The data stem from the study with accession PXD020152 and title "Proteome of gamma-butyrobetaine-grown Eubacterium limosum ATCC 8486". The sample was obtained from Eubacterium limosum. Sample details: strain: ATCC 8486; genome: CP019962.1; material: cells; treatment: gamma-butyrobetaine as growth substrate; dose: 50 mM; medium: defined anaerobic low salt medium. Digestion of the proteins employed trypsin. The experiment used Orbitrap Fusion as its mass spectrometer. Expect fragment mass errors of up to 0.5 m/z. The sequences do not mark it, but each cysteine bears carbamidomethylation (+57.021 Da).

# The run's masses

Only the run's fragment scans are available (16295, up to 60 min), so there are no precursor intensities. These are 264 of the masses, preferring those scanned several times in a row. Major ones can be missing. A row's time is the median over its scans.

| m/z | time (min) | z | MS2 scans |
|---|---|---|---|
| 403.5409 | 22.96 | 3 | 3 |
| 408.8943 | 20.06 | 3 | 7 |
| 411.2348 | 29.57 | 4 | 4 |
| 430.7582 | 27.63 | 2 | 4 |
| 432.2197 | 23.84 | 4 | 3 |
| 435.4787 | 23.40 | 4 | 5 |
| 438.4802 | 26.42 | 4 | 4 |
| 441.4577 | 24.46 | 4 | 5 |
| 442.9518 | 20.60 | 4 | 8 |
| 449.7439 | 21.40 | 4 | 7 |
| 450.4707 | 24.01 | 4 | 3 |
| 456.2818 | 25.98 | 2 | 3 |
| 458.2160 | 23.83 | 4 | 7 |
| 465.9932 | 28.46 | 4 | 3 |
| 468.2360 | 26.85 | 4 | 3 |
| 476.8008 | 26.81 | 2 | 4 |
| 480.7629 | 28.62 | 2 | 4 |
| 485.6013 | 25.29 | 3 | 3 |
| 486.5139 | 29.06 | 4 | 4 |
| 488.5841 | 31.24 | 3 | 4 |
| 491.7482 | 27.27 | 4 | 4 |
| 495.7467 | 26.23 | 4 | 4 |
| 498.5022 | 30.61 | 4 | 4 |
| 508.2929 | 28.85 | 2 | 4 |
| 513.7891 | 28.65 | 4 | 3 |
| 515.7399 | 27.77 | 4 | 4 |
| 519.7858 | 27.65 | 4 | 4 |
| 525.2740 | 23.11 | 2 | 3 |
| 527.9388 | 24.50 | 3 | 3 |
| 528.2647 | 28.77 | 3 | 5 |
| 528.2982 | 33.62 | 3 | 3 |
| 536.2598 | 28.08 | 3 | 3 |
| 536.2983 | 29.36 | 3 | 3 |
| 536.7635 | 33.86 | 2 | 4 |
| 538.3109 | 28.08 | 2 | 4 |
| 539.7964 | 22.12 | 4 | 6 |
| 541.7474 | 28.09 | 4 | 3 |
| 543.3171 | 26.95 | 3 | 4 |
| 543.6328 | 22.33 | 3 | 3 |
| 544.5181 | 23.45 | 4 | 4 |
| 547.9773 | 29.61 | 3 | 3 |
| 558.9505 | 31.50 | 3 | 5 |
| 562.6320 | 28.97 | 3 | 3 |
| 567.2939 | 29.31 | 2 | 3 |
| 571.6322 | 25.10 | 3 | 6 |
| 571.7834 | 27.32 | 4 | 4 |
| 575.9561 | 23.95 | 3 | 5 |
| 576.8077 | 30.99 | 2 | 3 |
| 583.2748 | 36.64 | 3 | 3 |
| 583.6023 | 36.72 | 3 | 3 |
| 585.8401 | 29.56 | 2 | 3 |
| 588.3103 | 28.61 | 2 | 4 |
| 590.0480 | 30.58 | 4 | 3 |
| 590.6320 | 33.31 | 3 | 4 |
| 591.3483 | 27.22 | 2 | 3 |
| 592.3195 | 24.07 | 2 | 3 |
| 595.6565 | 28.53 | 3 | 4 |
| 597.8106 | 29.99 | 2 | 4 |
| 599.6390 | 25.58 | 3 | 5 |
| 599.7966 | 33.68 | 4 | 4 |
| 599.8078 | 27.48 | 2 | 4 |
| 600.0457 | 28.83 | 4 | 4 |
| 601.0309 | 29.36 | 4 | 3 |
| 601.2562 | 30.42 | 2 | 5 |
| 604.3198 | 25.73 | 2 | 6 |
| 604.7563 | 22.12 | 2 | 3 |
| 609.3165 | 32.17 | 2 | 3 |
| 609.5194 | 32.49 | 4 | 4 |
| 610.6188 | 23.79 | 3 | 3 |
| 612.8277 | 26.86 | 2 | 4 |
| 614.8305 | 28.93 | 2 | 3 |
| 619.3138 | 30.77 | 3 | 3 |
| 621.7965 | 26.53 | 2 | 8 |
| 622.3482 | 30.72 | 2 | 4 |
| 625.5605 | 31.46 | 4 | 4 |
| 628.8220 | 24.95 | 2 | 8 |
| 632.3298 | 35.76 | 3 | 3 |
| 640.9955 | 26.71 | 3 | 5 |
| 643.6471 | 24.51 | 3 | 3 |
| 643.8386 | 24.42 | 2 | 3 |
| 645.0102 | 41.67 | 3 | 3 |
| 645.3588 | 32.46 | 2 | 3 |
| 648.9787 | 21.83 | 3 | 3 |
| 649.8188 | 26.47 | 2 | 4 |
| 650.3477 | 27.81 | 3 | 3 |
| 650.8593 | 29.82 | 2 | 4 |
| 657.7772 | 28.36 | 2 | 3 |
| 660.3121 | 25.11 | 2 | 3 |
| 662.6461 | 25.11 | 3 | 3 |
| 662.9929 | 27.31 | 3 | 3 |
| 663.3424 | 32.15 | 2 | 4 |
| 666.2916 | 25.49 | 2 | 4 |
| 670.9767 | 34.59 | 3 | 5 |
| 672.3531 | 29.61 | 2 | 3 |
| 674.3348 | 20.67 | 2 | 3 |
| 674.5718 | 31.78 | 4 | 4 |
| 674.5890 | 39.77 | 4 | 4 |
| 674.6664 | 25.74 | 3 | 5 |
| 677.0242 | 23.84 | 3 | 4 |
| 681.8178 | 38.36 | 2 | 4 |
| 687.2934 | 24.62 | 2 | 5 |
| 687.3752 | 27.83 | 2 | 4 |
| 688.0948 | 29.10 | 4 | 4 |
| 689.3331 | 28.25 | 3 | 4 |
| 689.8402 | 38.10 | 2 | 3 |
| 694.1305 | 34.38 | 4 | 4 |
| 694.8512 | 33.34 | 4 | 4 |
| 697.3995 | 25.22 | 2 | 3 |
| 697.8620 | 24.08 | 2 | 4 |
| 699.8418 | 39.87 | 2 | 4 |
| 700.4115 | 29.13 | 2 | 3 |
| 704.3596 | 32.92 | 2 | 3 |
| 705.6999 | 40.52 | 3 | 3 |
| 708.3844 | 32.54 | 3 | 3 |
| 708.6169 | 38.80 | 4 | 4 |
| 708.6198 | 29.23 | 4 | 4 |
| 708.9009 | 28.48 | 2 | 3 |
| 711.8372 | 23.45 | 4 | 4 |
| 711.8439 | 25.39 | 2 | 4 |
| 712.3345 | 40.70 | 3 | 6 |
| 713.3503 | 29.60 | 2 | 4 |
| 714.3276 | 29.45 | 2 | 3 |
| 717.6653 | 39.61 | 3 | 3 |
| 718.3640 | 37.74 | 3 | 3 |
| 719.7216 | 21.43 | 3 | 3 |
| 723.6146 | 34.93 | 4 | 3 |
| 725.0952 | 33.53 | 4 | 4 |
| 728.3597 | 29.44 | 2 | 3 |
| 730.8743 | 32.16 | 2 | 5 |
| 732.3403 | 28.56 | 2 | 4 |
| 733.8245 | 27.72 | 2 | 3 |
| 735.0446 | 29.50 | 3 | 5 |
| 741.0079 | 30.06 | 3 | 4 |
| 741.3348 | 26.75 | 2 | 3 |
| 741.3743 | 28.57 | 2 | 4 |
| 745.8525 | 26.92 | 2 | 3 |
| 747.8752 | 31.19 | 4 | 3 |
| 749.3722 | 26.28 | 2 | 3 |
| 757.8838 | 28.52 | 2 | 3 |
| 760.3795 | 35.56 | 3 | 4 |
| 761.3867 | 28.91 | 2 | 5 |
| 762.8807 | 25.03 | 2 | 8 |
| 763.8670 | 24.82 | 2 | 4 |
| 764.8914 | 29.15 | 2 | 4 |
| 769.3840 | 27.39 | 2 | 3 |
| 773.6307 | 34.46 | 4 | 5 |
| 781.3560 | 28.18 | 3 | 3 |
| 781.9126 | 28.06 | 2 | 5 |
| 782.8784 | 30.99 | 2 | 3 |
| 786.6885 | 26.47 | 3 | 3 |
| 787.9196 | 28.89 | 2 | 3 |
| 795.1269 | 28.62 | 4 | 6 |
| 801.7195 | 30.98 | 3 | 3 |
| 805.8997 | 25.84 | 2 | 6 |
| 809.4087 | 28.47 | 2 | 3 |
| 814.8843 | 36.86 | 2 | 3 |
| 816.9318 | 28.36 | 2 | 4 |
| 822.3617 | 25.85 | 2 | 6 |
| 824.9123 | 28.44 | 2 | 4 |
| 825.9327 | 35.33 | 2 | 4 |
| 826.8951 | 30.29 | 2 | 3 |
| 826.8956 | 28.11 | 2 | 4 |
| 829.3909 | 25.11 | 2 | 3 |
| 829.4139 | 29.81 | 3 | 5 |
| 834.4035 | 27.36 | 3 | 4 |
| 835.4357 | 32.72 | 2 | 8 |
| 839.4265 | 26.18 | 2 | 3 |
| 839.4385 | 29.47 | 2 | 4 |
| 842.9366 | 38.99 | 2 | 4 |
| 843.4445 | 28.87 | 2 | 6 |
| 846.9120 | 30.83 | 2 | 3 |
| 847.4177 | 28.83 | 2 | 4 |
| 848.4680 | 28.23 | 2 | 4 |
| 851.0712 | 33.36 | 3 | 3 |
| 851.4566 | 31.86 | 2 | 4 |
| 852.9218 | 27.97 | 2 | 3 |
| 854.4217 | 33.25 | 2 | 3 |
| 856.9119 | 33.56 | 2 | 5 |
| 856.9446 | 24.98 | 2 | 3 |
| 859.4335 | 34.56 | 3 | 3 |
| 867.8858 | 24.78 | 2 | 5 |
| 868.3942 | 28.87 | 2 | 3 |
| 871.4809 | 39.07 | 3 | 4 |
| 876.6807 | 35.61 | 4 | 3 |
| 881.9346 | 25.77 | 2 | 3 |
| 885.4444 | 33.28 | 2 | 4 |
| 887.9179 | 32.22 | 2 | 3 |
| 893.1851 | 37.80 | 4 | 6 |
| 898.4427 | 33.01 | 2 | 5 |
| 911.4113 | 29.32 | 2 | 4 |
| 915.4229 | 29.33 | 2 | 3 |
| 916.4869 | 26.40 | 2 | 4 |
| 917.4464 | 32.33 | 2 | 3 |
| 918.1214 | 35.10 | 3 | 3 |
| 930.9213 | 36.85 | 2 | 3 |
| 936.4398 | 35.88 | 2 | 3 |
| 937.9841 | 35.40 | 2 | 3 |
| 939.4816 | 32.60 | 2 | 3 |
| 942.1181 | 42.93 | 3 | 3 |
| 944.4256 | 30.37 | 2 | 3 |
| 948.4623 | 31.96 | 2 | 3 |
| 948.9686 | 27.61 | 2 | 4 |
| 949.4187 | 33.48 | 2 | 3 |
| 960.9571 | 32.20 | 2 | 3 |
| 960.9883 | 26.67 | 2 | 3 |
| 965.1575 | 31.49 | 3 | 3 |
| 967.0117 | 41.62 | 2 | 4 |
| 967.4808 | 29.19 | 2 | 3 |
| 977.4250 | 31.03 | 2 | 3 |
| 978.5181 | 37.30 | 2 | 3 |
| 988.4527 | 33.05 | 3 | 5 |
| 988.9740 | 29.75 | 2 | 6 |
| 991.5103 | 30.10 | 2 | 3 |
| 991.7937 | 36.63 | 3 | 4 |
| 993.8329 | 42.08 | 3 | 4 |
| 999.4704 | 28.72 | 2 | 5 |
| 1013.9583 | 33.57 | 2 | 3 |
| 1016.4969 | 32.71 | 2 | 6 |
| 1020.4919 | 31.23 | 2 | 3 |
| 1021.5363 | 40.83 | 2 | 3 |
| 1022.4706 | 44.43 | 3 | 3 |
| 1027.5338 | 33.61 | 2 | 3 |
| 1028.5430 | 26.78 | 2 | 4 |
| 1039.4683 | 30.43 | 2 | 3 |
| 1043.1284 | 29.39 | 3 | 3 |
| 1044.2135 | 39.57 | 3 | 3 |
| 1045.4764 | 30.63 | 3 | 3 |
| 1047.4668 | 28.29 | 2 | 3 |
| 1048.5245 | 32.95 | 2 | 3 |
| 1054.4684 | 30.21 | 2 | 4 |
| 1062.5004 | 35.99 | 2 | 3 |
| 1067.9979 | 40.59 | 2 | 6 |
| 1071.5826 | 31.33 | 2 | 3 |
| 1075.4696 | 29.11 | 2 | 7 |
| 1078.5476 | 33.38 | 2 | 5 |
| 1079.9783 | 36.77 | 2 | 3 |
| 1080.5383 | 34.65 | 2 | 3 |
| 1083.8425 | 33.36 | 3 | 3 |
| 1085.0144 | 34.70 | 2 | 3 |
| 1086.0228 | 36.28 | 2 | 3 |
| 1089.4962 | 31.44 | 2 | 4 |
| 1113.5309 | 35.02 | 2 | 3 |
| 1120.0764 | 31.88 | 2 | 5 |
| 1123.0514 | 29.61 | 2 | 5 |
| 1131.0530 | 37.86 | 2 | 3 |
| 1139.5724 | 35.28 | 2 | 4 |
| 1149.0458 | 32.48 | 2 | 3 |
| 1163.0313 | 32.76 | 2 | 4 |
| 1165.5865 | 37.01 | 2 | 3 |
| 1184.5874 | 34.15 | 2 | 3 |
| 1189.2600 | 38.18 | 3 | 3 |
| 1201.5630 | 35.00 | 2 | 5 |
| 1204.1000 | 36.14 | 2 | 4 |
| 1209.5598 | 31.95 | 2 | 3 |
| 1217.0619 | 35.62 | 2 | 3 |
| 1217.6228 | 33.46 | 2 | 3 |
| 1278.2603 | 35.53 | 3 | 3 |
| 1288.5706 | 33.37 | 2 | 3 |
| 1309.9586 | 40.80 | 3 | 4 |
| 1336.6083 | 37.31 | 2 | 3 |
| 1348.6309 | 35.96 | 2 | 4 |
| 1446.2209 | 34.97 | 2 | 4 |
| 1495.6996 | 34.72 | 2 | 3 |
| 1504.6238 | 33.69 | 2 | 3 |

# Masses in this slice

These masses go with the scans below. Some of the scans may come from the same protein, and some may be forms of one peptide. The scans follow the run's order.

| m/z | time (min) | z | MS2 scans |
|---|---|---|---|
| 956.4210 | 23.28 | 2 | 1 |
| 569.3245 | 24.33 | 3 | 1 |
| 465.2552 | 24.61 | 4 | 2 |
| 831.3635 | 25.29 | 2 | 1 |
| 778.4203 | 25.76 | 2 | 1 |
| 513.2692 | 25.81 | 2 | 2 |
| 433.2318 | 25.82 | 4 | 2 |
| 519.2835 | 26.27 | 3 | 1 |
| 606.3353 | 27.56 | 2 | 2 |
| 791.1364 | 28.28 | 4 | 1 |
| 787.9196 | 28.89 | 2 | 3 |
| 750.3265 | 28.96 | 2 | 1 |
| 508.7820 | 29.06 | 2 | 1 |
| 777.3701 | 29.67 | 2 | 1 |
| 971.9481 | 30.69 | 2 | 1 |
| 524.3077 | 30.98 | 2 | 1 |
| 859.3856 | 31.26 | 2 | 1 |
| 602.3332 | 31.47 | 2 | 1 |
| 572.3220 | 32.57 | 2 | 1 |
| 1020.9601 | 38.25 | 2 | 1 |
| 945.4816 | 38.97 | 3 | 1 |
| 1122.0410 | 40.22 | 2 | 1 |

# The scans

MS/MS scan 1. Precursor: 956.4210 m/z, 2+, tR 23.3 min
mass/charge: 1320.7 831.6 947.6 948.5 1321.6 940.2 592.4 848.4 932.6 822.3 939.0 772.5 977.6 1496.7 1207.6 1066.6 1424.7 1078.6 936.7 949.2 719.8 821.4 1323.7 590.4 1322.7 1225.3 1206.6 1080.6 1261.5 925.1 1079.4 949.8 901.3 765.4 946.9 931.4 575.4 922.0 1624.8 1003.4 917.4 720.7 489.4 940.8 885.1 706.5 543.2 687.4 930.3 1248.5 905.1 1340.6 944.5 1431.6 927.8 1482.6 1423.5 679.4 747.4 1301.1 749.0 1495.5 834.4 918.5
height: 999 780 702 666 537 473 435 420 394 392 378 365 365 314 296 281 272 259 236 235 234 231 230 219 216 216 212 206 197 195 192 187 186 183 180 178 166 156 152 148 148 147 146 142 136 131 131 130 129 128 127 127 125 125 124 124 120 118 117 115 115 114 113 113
Peptide call: SYNNLNQTEEETAENR
Confidence in the match: high, 99%
Interpreted peaks: {"y11": 1320.7, "y14++": 831.6, "prec-H2O++": 947.6, "y11 isotope": 1321.6, "b5": 592.4, "y7": 848.4, "y8": 977.6, "y9": 1078.6, "y5": 590.4, "y10": 1206.6, "y9 isotope": 1079.4, "b5-NH3": 575.4, "y4": 489.4, "b6": 706.5, "b7": 834.4}

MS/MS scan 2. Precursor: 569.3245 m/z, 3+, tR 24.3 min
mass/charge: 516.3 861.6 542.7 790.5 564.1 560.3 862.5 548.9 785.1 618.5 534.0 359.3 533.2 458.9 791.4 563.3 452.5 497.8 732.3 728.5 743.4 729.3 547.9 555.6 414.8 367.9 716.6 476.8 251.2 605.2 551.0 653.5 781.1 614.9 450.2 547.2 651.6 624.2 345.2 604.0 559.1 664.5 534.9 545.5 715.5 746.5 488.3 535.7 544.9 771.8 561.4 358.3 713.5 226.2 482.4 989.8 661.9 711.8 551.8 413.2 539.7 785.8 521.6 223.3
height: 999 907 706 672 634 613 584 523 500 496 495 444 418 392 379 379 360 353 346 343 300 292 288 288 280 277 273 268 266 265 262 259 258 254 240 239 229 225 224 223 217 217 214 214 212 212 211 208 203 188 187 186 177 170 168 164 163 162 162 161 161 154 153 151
Peptide call: HLKPQLQAGDVTTLGK
Confidence in the match: high, 99%
Interpreted peaks: {"y9": 861.6, "y8": 790.5, "y9 isotope": 862.5, "y15++": 785.1, "y6": 618.5, "b6++": 359.3, "b8++": 458.9, "y8 isotope": 791.4, "y14++": 728.5, "y7-NH3": 716.6, "b2": 251.2, "y13++": 664.5, "y7-H2O": 715.5, "b10++": 544.9, "a2": 223.3}

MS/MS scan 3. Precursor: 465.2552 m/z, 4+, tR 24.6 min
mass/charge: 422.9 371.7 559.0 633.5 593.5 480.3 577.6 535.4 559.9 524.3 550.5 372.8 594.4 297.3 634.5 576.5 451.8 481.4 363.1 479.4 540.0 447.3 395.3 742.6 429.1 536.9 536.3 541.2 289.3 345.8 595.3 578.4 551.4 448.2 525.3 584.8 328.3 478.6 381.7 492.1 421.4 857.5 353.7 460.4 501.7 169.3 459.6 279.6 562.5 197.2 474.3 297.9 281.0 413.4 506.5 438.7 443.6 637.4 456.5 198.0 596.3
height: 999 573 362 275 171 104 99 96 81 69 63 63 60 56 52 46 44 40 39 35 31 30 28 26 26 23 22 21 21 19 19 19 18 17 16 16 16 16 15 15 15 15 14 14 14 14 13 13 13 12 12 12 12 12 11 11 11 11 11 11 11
Peptide call: KLTHLPVIVDPSHGCGK
Confidence in the match: high, 99%
Interpreted peaks: {"y12+++": 422.9, "y7++": 371.7, "b10++": 559.0, "y12++": 633.5, "b5": 593.5, "b4": 480.3, "y16+++": 577.6, "y10++": 535.4, "b5 isotope": 594.4, "b5++": 297.3, "b8++": 451.8, "b4 isotope": 481.4, "b7++": 395.3, "y7": 742.6}

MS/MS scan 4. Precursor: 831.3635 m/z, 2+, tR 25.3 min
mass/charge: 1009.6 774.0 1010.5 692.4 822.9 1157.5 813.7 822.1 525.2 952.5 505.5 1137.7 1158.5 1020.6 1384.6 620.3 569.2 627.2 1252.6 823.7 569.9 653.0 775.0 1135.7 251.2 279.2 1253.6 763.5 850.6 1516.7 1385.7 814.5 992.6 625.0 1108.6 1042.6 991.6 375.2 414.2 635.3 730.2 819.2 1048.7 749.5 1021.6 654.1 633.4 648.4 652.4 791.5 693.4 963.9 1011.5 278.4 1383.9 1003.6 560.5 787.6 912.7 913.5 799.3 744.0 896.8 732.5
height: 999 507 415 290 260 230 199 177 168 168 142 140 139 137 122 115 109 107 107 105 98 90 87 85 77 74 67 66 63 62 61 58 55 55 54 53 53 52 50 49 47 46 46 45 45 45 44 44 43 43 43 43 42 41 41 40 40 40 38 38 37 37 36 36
Peptide call: DYMDKPYEDQVMK
Confidence in the match: high, 99%
Interpreted peaks: {"y8": 1009.6, "y12++": 774.0, "y8 isotope": 1010.5, "y11++": 692.4, "b9": 1157.5, "b4": 525.2, "y4 or y8++": 505.5, "y9": 1137.7, "b9 isotope": 1158.5, "b11": 1384.6, "y5": 620.3, "y9++": 569.2, "y10++": 627.2, "y10": 1252.6, "a2": 251.2, "b2": 279.2, "y10 isotope": 1253.6, "b11 isotope": 1385.7, "b8": 1042.6, "y8-H2O": 991.6, "y6++": 375.2, "b5-H2O": 635.3}

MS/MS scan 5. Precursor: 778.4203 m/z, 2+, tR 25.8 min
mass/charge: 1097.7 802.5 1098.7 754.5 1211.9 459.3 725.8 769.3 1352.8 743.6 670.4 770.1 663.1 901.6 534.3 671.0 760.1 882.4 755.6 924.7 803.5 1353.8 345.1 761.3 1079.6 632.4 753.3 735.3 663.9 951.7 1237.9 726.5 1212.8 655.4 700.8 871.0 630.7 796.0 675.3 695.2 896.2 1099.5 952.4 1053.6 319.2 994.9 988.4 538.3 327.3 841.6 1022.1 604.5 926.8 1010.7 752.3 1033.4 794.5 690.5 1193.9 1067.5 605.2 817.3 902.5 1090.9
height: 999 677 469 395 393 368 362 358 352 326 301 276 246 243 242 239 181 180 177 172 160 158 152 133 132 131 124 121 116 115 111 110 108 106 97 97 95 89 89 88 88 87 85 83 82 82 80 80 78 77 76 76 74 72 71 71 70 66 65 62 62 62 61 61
Peptide call: SEKNPVVGIELAN[Deamidated]GK
Confidence in the match: high, 99%
Interpreted peaks: {"y11": 1097.7, "y8": 802.5, "y11 isotope": 1098.7, "b7": 754.5, "y12": 1211.9, "b4": 459.3, "prec-H2O++": 769.3, "b13": 1352.8, "y13++": 670.4, "y9": 901.6, "b7 isotope": 755.6, "b9": 924.7, "y8 isotope": 803.5, "b13 isotope": 1353.8, "y6": 632.4, "b12": 1237.9, "y12 isotope": 1212.8, "b6": 655.4, "b10": 1053.6, "y3": 319.2, "b5-H2O": 538.3, "b3-H2O": 327.3, "b8-NH3": 794.5, "y9 isotope": 902.5}

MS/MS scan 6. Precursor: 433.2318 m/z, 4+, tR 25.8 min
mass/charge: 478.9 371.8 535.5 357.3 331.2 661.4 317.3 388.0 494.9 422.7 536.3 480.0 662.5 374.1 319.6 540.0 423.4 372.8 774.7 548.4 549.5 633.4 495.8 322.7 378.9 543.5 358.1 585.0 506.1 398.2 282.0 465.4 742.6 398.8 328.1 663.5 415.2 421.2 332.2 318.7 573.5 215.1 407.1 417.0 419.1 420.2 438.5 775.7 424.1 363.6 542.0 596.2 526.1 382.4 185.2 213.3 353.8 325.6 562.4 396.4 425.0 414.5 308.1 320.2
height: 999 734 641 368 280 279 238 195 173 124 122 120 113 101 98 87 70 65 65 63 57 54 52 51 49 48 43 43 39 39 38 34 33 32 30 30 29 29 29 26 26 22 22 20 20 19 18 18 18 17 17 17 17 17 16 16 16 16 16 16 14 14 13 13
Relative to scan 3, the neutral mass is about 128.09 Da lighter. Recurring here: that scan's y7++, y10++ and y12+++. Shifted by that mass, divided by the ion's charge: that scan's b5 to 465.4 (b4 here), b7++ to 331.2 (b6++ here), b8++ to 388.0 (b7++ here), b10++ to 494.9 (b9++ here).
Peptide call: LTHLPVIVDPSHGCGK
Confidence in the match: high, 99%
Interpreted peaks: {"y9++": 478.9, "y7++": 371.8, "y10++": 535.5, "y10+++": 357.3, "b6++": 331.2, "b6": 661.4, "b7++": 388.0, "b9++": 494.9, "y12+++": 422.7, "b6 isotope": 662.5, "y9+++": 319.6, "y15+++": 540.0, "b7": 774.7, "b10++": 543.5, "y11++": 585.0, "b4": 465.4, "y4": 421.2, "b2": 215.1, "b7 isotope": 775.7}

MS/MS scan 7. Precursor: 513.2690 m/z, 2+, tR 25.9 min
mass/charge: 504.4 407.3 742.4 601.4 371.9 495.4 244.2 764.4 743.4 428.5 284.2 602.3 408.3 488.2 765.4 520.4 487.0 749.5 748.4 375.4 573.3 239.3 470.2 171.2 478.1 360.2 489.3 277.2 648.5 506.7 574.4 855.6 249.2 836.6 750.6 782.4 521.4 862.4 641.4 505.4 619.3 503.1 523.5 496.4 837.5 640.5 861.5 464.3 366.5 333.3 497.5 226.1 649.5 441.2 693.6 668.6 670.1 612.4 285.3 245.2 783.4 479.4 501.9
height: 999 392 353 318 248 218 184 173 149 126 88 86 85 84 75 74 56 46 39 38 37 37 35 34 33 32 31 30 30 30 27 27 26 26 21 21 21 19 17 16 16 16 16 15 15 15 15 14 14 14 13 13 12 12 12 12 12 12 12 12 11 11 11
Peptide call: EFTQIYPK
Confidence in the match: fairly high, 85%
Interpreted peaks: {"prec-H2O++": 504.4, "y3": 407.3, "b5-H2O": 601.4, "y2": 244.2, "b6-H2O": 764.4, "y3 isotope": 408.3, "b4-H2O": 488.2, "y4": 520.4, "y6": 749.5, "y6++": 375.4, "b3-H2O": 360.2, "b2": 277.2, "y5": 648.5, "a2": 249.2, "y6 isotope": 750.6, "b6": 782.4, "y4 isotope": 521.4, "y5 isotope": 649.5, "b6 isotope": 783.4}

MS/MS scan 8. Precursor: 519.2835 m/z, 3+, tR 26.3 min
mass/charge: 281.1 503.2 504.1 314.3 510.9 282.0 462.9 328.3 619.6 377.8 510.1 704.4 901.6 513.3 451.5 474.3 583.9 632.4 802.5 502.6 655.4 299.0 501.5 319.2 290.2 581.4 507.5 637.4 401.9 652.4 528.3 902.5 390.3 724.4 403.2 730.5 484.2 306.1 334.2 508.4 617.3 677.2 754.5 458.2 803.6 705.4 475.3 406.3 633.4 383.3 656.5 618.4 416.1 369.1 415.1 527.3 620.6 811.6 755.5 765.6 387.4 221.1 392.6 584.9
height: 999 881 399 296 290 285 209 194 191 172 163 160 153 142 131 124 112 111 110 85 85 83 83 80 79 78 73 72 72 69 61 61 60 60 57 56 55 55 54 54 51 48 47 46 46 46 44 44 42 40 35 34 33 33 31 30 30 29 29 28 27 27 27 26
Same neutral mass as scan 5, at another charge. The peaks in common include scan 5's b6, b7, y3, y6, y8 and y9.
Peptide call: SEKNPVVGIELAN[Deamidated]GK
Confidence in the match: fairly high, 95%
Interpreted peaks: {"y5": 503.2, "y5 isotope": 504.1, "b9++": 462.9, "b6++": 328.3, "b12++": 619.6, "b7++": 377.8, "y9": 901.6, "prec-H2O+++": 513.3, "y9++": 451.5, "b11++": 583.9, "y6": 632.4, "y8": 802.5, "b6": 655.4, "y3": 319.2, "b6-H2O": 637.4, "y8++": 401.9, "y9 isotope": 902.5, "y4": 390.3, "b7": 754.5, "y8 isotope": 803.6, "b8++": 406.3, "y6 isotope": 633.4, "b6 isotope": 656.5, "b10++": 527.3, "b8": 811.6, "b7 isotope": 755.5}

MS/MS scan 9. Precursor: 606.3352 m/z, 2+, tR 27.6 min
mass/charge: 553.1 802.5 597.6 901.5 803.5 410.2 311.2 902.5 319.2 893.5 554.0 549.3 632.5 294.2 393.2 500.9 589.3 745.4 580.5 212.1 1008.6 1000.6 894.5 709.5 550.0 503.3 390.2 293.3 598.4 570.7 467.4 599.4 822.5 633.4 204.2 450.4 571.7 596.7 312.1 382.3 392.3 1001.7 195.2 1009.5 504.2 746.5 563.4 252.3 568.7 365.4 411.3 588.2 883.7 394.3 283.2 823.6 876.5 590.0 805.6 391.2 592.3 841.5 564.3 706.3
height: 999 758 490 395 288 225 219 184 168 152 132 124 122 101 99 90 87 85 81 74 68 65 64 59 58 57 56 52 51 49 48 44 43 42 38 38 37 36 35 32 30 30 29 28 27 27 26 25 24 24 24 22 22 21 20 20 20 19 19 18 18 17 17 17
Relative to scan 5, this peptide measures about 344.17 Da lighter. Shared peaks include that scan's y3, y6, y8 and y9. Shifted by that mass: scan 5's b6 to 311.2 (b3 here), b7 to 410.2 (b4 here), b9 to 580.5 (b6 here), b10 to 709.5 (b7 here), b12 to 893.5 (b9 here).
Peptide call: NPVVGIELAN[Deamidated]GK
Confidence in the match: high, 99%
Interpreted peaks: {"y8": 802.5, "prec-H2O++": 597.6, "y9": 901.5, "y8 isotope": 803.5, "b4": 410.2, "b3": 311.2, "y9 isotope": 902.5, "y3": 319.2, "b9": 893.5, "y11++": 549.3, "y6": 632.5, "b3-NH3": 294.2, "b4-NH3": 393.2, "y10++": 500.9, "y7": 745.4, "b6": 580.5, "b2": 212.1, "b10": 1008.6, "y10": 1000.6, "b9 isotope": 894.5, "b7": 709.5, "y5": 503.3, "y4": 390.2, "b3-H2O": 293.3, "b5": 467.4, "b8": 822.5, "y6 isotope": 633.4, "y2": 204.2, "b5-NH3": 450.4, "a4": 382.3, "b4-H2O": 392.3, "y10 isotope": 1001.7, "b2-NH3": 195.2, "b10 isotope": 1009.5, "y7 isotope": 746.5, "b6-NH3": 563.4, "b4 isotope": 411.3, "y9-H2O": 883.7, "b4-NH3 isotope": 394.3, "a3": 283.2, "b8 isotope": 823.6, "b9-NH3": 876.5, "y4 isotope": 391.2}

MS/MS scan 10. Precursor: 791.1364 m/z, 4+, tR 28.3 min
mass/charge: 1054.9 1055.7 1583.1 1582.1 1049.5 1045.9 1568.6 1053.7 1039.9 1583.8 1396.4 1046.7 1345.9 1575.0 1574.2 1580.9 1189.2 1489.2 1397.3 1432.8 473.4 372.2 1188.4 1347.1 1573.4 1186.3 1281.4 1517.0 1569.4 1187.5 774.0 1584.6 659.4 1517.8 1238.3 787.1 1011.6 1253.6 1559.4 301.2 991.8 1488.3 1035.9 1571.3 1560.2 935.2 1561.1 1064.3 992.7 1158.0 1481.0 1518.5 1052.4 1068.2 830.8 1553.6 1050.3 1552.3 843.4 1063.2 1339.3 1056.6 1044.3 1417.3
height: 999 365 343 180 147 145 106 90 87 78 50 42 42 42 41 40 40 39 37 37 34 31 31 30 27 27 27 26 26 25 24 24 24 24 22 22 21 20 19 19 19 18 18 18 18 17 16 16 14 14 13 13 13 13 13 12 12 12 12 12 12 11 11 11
Peptide call: unknown

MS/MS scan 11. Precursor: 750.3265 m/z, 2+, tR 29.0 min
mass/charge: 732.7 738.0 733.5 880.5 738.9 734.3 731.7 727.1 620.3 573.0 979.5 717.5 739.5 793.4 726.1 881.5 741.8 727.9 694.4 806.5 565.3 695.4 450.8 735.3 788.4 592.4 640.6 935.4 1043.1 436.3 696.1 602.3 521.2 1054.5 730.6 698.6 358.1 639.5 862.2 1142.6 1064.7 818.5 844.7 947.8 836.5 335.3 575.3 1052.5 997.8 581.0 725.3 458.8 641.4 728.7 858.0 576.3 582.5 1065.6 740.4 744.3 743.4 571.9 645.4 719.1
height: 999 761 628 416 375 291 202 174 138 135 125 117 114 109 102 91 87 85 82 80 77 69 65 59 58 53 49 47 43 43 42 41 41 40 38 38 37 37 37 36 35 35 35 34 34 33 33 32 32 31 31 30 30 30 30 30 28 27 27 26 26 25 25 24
Peptide call: LDEYVWEETCR
Confidence in the match: high, 99%
Interpreted peaks: {"y6": 880.5, "b5": 620.3, "y7": 979.5, "y6 isotope": 881.5, "y5": 694.4, "b6": 806.5, "y4": 565.3, "b6-H2O": 788.4, "a5": 592.4, "b7": 935.4, "y3": 436.3, "b5-H2O": 602.3, "b4": 521.2, "y8": 1142.6, "b8": 1064.7, "y2": 335.3, "b8 isotope": 1065.6}

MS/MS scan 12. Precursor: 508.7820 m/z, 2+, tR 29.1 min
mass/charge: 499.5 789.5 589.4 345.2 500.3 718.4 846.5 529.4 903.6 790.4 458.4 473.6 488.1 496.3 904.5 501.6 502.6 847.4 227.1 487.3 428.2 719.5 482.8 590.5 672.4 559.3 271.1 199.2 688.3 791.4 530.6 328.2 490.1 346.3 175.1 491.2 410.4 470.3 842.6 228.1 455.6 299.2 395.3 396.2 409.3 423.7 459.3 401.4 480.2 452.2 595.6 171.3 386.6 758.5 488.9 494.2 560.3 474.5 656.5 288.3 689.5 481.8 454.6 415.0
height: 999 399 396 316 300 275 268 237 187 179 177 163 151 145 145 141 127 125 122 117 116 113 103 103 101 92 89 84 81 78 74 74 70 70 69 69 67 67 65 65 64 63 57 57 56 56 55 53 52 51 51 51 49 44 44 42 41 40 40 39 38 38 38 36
Peptide call: IGGAEMLGLR
Confidence in the match: high, 99%
Interpreted peaks: {"prec-H2O++": 499.5, "y7": 789.5, "y5": 589.4, "y3": 345.2, "y6": 718.4, "y8": 846.5, "y9": 903.6, "y7 isotope": 790.4, "y4": 458.4, "y8 isotope": 847.4, "b5": 428.2, "y6 isotope": 719.5, "y5 isotope": 590.5, "b7": 672.4, "b6": 559.3, "a4 or y2-NH3": 271.1, "y3-NH3": 328.2, "y1": 175.1, "b3": 228.1, "b4": 299.2, "y7++": 395.3, "y4 isotope": 459.3, "b2": 171.3, "b6 isotope": 560.3, "y2": 288.3}

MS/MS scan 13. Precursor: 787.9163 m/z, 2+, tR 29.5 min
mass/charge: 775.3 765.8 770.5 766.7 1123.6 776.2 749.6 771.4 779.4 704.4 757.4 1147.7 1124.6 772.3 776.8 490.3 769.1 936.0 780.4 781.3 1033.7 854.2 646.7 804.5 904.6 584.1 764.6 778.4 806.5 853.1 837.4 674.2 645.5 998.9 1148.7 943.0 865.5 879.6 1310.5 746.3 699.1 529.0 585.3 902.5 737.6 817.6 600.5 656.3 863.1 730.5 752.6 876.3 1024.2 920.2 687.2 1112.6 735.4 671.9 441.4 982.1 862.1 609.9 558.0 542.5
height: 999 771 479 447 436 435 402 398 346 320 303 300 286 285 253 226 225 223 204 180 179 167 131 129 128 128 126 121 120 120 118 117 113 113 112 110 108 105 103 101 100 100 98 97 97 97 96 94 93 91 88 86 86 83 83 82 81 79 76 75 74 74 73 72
Peptide call: LSNINETVTIDDLK
Confidence in the match: medium, 75%
Interpreted peaks: {"prec-H2O++": 779.4, "y6": 704.4, "y10": 1147.7, "y4": 490.3, "y9": 1033.7, "y8": 904.6, "y10 isotope": 1148.7, "b5": 542.5}

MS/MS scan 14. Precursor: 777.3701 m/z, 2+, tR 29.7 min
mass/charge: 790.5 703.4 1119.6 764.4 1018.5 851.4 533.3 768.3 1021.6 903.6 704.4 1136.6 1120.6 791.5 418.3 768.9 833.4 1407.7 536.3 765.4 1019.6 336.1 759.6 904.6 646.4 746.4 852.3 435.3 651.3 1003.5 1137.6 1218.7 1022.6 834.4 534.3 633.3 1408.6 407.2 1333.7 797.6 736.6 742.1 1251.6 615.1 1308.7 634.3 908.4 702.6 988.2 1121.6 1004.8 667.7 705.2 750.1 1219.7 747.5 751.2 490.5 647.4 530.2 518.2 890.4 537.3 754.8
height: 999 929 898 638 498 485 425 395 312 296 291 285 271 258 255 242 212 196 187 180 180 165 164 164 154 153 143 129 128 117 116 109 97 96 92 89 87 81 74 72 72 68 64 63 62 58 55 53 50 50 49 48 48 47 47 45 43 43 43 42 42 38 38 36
Peptide call: GYDVTDLSGLDN[Deamidated]GVK
Confidence in the match: high, 98%
Interpreted peaks: {"y8": 790.5, "y7": 703.4, "y11": 1119.6, "b7": 764.4, "y10": 1018.5, "b8": 851.4, "y5": 533.3, "prec-H2O++": 768.3, "b10": 1021.6, "y9": 903.6, "y7 isotope": 704.4, "b11": 1136.6, "y11 isotope": 1120.6, "y8 isotope": 791.5, "y4": 418.3, "b8-H2O": 833.4, "b14": 1407.7, "b5": 536.3, "b7 isotope": 765.4, "y10 isotope": 1019.6, "b3": 336.1, "y9 isotope": 904.6, "y6": 646.4, "b7-H2O": 746.4, "b8 isotope": 852.3, "b4": 435.3, "b6": 651.3, "b10-H2O": 1003.5, "b11 isotope": 1137.6, "y12": 1218.7, "b10 isotope": 1022.6, "b8-H2O isotope": 834.4, "y5 isotope": 534.3, "b6-H2O": 633.3, "b14 isotope": 1408.6, "a4": 407.2, "y13": 1333.7, "b12": 1251.6, "b13": 1308.7, "b9": 908.4, "y12 isotope": 1219.7, "b7-H2O isotope": 747.5, "y6 isotope": 647.4, "b5-H2O": 518.2, "b9-H2O": 890.4, "b5 isotope": 537.3}

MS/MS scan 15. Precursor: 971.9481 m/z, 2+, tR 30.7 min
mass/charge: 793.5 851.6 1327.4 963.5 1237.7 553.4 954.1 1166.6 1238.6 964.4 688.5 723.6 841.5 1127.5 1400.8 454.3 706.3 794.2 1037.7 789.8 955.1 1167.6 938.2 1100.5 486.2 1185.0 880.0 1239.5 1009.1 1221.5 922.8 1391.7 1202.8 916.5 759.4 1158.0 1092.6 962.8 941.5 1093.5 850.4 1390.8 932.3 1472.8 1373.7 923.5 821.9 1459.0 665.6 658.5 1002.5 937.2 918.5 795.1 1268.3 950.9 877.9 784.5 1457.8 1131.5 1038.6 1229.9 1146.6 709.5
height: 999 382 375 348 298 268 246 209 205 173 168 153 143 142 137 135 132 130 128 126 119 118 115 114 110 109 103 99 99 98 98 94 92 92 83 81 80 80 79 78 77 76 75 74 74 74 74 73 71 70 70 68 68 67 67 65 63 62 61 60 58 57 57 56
Peptide call: EIGADGYAEDAGAAVVFCK
Confidence in the match: high, 99%
Interpreted peaks: {"y8": 851.6, "y12": 1237.7, "y4": 553.4, "y11": 1166.6, "y12 isotope": 1238.6, "b7-H2O": 688.5, "y6": 723.6, "y13": 1400.8, "y3": 454.3, "b7": 706.3, "y10": 1037.7, "y11 isotope": 1167.6, "b5": 486.2, "y9": 922.8, "b8-H2O": 759.4, "b11": 1092.6, "b15": 1390.8, "y14": 1457.8, "b12-H2O": 1131.5, "y10 isotope": 1038.6}

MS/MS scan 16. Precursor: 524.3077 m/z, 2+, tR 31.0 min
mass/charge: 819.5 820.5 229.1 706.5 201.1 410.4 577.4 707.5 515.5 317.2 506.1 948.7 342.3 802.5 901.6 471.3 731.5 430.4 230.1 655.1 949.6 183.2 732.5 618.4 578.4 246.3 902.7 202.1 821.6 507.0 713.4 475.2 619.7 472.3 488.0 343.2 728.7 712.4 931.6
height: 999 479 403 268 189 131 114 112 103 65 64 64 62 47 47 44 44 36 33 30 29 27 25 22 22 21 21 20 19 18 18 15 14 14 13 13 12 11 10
Peptide call: VEIEFIAVK
Confidence in the match: high, 99%
Interpreted peaks: {"y7": 819.5, "y7 isotope": 820.5, "b2": 229.1, "y6": 706.5, "a2": 201.1, "y7++": 410.4, "y5": 577.4, "y6 isotope": 707.5, "prec-H2O++": 515.5, "y3": 317.2, "y8": 948.7, "b3": 342.3, "b8": 901.6, "b4": 471.3, "b6": 731.5, "y4": 430.4, "y8 isotope": 949.6, "b6 isotope": 732.5, "b5": 618.4, "y5 isotope": 578.4, "y2": 246.3, "b8 isotope": 902.7, "b6-H2O": 713.4, "b4 isotope": 472.3}

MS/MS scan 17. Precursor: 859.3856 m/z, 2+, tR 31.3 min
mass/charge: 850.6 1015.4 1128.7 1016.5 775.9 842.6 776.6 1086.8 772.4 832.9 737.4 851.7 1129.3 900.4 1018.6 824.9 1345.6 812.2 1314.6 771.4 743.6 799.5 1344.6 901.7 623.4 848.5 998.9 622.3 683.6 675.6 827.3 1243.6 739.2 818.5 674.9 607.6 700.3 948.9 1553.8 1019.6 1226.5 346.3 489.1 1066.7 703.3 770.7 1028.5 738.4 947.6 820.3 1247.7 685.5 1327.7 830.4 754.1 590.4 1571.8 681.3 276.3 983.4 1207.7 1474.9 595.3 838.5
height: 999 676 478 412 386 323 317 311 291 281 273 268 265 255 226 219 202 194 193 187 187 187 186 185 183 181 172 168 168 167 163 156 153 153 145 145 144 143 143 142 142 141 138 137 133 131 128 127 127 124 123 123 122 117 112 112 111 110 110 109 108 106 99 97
Peptide call: MLEDTLDYDFAQEK
Confidence in the match: high, 99%
Interpreted peaks: {"prec-H2O++": 850.6, "y8": 1015.4, "y9": 1128.7, "y8 isotope": 1016.5, "y6": 737.4, "y7": 900.4, "b11": 1314.6, "y11": 1344.6, "y5": 622.3, "b10": 1243.6, "b7": 818.5, "a3": 346.3, "b4": 489.1, "b6": 703.3, "y6 isotope": 738.4, "b5": 590.4, "b13": 1571.8}

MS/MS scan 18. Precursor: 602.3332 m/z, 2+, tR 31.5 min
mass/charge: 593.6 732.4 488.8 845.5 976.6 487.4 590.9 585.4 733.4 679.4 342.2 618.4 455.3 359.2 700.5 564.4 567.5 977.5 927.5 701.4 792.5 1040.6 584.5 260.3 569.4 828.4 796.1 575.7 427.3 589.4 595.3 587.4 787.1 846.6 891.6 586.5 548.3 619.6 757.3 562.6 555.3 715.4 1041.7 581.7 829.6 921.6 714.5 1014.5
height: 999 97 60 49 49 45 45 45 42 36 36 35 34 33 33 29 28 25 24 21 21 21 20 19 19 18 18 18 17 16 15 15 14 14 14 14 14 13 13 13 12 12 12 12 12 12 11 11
Peptide call: QVMLNMGAVLK
Confidence in the match: high, 99%
Interpreted peaks: {"prec-H2O++": 593.6, "y7": 732.4, "y9++": 488.8, "y9": 976.6, "y5": 487.4, "y7 isotope": 733.4, "b3-NH3": 342.2, "y6": 618.4, "b4-NH3": 455.3, "b6-NH3": 700.5, "y9 isotope": 977.5, "b9-NH3": 927.5, "b10-NH3": 1040.6, "y6 isotope": 619.6, "b10-NH3 isotope": 1041.7}

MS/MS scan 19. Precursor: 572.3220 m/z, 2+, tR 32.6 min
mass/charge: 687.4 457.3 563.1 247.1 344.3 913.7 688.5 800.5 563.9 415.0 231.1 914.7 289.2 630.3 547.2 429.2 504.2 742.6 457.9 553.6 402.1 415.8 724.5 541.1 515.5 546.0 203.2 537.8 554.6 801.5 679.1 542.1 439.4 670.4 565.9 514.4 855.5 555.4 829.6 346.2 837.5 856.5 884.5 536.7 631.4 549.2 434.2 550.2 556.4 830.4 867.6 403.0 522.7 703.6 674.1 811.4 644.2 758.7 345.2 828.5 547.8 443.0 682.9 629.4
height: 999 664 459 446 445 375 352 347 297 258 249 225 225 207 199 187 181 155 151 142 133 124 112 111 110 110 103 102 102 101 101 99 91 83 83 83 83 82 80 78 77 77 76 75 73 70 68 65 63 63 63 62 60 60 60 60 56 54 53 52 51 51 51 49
Peptide call: TELLGDLLNR
Confidence in the match: high, 99%
Interpreted peaks: {"y6": 687.4, "b4": 457.3, "prec-H2O++": 563.1, "b3": 344.3, "y8": 913.7, "y6 isotope": 688.5, "y7": 800.5, "b2": 231.1, "y8 isotope": 914.7, "y2": 289.2, "y5": 630.3, "a4": 429.2, "b7": 742.6, "y3": 402.1, "b7-H2O": 724.5, "y4": 515.5, "a2": 203.2, "y7 isotope": 801.5, "b4-H2O": 439.4, "y6-NH3": 670.4, "b5": 514.4, "b8": 855.5, "b8-H2O": 837.5, "y5 isotope": 631.4, "b6": 629.4}

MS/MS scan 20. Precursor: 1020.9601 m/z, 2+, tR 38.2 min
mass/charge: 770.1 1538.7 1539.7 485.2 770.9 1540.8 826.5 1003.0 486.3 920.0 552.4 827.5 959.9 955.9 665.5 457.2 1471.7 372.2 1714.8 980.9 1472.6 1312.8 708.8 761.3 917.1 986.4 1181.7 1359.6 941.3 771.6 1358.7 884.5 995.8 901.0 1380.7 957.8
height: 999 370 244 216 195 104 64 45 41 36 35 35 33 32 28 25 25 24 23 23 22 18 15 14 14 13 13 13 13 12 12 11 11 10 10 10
Peptide call: unknown

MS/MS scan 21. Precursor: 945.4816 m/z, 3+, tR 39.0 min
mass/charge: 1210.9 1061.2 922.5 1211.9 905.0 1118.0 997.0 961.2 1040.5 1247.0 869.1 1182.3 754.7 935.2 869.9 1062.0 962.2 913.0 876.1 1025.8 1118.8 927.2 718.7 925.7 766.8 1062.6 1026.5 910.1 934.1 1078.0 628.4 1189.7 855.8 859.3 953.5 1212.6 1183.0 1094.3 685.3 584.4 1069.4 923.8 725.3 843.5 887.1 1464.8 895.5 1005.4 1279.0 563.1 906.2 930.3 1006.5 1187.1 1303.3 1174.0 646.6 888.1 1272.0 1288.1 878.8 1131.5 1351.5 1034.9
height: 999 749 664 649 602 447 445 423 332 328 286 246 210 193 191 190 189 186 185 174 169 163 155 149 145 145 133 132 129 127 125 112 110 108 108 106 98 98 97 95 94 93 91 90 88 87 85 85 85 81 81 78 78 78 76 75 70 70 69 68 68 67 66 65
Peptide call: no confident match

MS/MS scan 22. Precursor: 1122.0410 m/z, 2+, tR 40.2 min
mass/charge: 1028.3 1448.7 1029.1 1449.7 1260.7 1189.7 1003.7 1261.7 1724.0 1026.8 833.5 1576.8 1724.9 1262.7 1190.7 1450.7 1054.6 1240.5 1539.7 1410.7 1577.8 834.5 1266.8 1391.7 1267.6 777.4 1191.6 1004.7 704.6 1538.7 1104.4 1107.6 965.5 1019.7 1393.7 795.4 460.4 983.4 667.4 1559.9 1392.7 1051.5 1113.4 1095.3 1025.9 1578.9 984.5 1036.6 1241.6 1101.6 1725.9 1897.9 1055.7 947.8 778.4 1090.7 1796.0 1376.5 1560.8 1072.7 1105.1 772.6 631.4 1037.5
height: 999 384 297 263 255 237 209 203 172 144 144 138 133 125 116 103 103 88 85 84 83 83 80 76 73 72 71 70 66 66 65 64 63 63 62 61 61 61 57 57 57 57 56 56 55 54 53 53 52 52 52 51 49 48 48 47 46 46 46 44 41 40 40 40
Peptide call: TSPYAFQGMAADGIELMLEAK
Confidence in the match: high, 99%
Interpreted peaks: {"y19++": 1028.3, "y14": 1448.7, "y14 isotope": 1449.7, "y12": 1260.7, "y11": 1189.7, "y9": 1003.7, "y12 isotope": 1261.7, "y16": 1724.0, "y7": 833.5, "y15": 1576.8, "y16 isotope": 1724.9, "y11 isotope": 1190.7, "b10": 1054.6, "b12": 1240.5, "b15": 1539.7, "b14": 1410.7, "y15 isotope": 1577.8, "y13": 1391.7, "b7-H2O": 777.4, "y9 isotope": 1004.7, "y6": 704.6, "b11-H2O": 1107.6, "b9-H2O": 965.5, "b14-NH3": 1393.7, "b7": 795.4, "y4": 460.4, "b9": 983.4, "b6": 667.4, "y15-NH3": 1559.9, "b10-H2O": 1036.6, "b12 isotope": 1241.6, "y10-NH3": 1101.6, "b10 isotope": 1055.7, "y15-NH3 isotope": 1560.8}

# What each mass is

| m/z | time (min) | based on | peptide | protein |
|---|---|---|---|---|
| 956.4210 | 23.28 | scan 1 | SYNNLNQTEEETAENR | Uncharacterized protein (A0AAC9W4K1) |
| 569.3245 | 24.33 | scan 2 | HLKPQLQAGDVTTLGK | Corrinoid protein (A0A191T869) |
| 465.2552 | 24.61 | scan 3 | KLTHLPVIVDPSHGCGK | Phospho-2-dehydro-3-deoxyheptonate aldolase (A0A6N3FU46) |
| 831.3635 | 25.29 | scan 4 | DYMDKPYEDQVMK | Peptidyl-prolyl cis-trans isomerase (A0AAC9QU10) |
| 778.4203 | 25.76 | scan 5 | SEKNPVVGIELAN[Deamidated]GK | Peptidyl-prolyl cis-trans isomerase (A0AAC9QU10) |
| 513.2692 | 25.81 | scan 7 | EFTQIYPK | - |
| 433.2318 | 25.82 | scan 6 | LTHLPVIVDPSHGCGK | Phospho-2-dehydro-3-deoxyheptonate aldolase (A0A6N3FU46) |
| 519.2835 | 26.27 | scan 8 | SEKNPVVGIELAN[Deamidated]GK | Peptidyl-prolyl cis-trans isomerase (A0AAC9QU10) |
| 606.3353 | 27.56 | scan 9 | NPVVGIELAN[Deamidated]GK | Peptidyl-prolyl cis-trans isomerase (A0AAC9QU10) |
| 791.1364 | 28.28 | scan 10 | no label | - |
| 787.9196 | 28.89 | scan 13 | LSNINETVTIDDLK (uncertain) | Uncharacterized protein (A0AAC9W4K1), if the peptide is right |
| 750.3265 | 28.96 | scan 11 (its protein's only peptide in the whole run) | LDEYVWEETCR | GGDEF domain-containing protein (A0AAC9W3K1) (rests on one peptide) |
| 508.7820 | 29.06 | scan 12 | IGGAEMLGLR | Nickel import system ATP-binding protein NikD (A0AAC9QRR8) |
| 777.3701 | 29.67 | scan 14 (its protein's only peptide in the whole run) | GYDVTDLSGLDN[Deamidated]GVK | Aldoketomutase (A0AAC9QXZ1) (rests on one peptide) |
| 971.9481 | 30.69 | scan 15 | EIGADGYAEDAGAAVVFCK | Corrinoid protein (A0A191T869) |
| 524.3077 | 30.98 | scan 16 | VEIEFIAVK | Reactive intermediate/imine deaminase (A0AAC9W4I6) |
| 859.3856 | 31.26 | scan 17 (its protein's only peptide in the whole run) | MLEDTLDYDFAQEK | protein adenylyltransferase (A0AAC9W4L1) (rests on one peptide) |
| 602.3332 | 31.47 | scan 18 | QVMLNMGAVLK | Reactive intermediate/imine deaminase (A0AAC9W4I6) |
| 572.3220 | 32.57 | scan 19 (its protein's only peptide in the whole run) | TELLGDLLNR | CCA tRNA nucleotidyltransferase (A0ABT5US50) (rests on one peptide) |
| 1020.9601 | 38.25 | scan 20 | no label | - |
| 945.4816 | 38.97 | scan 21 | no label | - |
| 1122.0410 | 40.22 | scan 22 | TSPYAFQGMAADGIELMLEAK | Phospho-2-dehydro-3-deoxyheptonate aldolase (A0A6N3FU46) |

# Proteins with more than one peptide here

- Scans 2 and 15: 2 peptides of Corrinoid protein (A0A191T869). These scans cover residues 101-116 and 210-228 of its 233 residues.
- Scans 3, 6 and 22: 3 peptides of Phospho-2-dehydro-3-deoxyheptonate aldolase (aroF_1, A0A6N3FU46). These scans cover residues 84-104 and 209-225 of its 289 residues.
- Scans 4, 5, 8 and 9: 3 peptides of Peptidyl-prolyl cis-trans isomerase (B2M23_10255, A0AAC9QU10). These scans cover residues 2-16 and 145-157 of its 164 residues.
- Scans 16 and 18: 2 peptides of Reactive intermediate/imine deaminase (B2M23_18290, A0AAC9W4I6). These scans cover residues 52-62 and 116-124 of its 124 residues.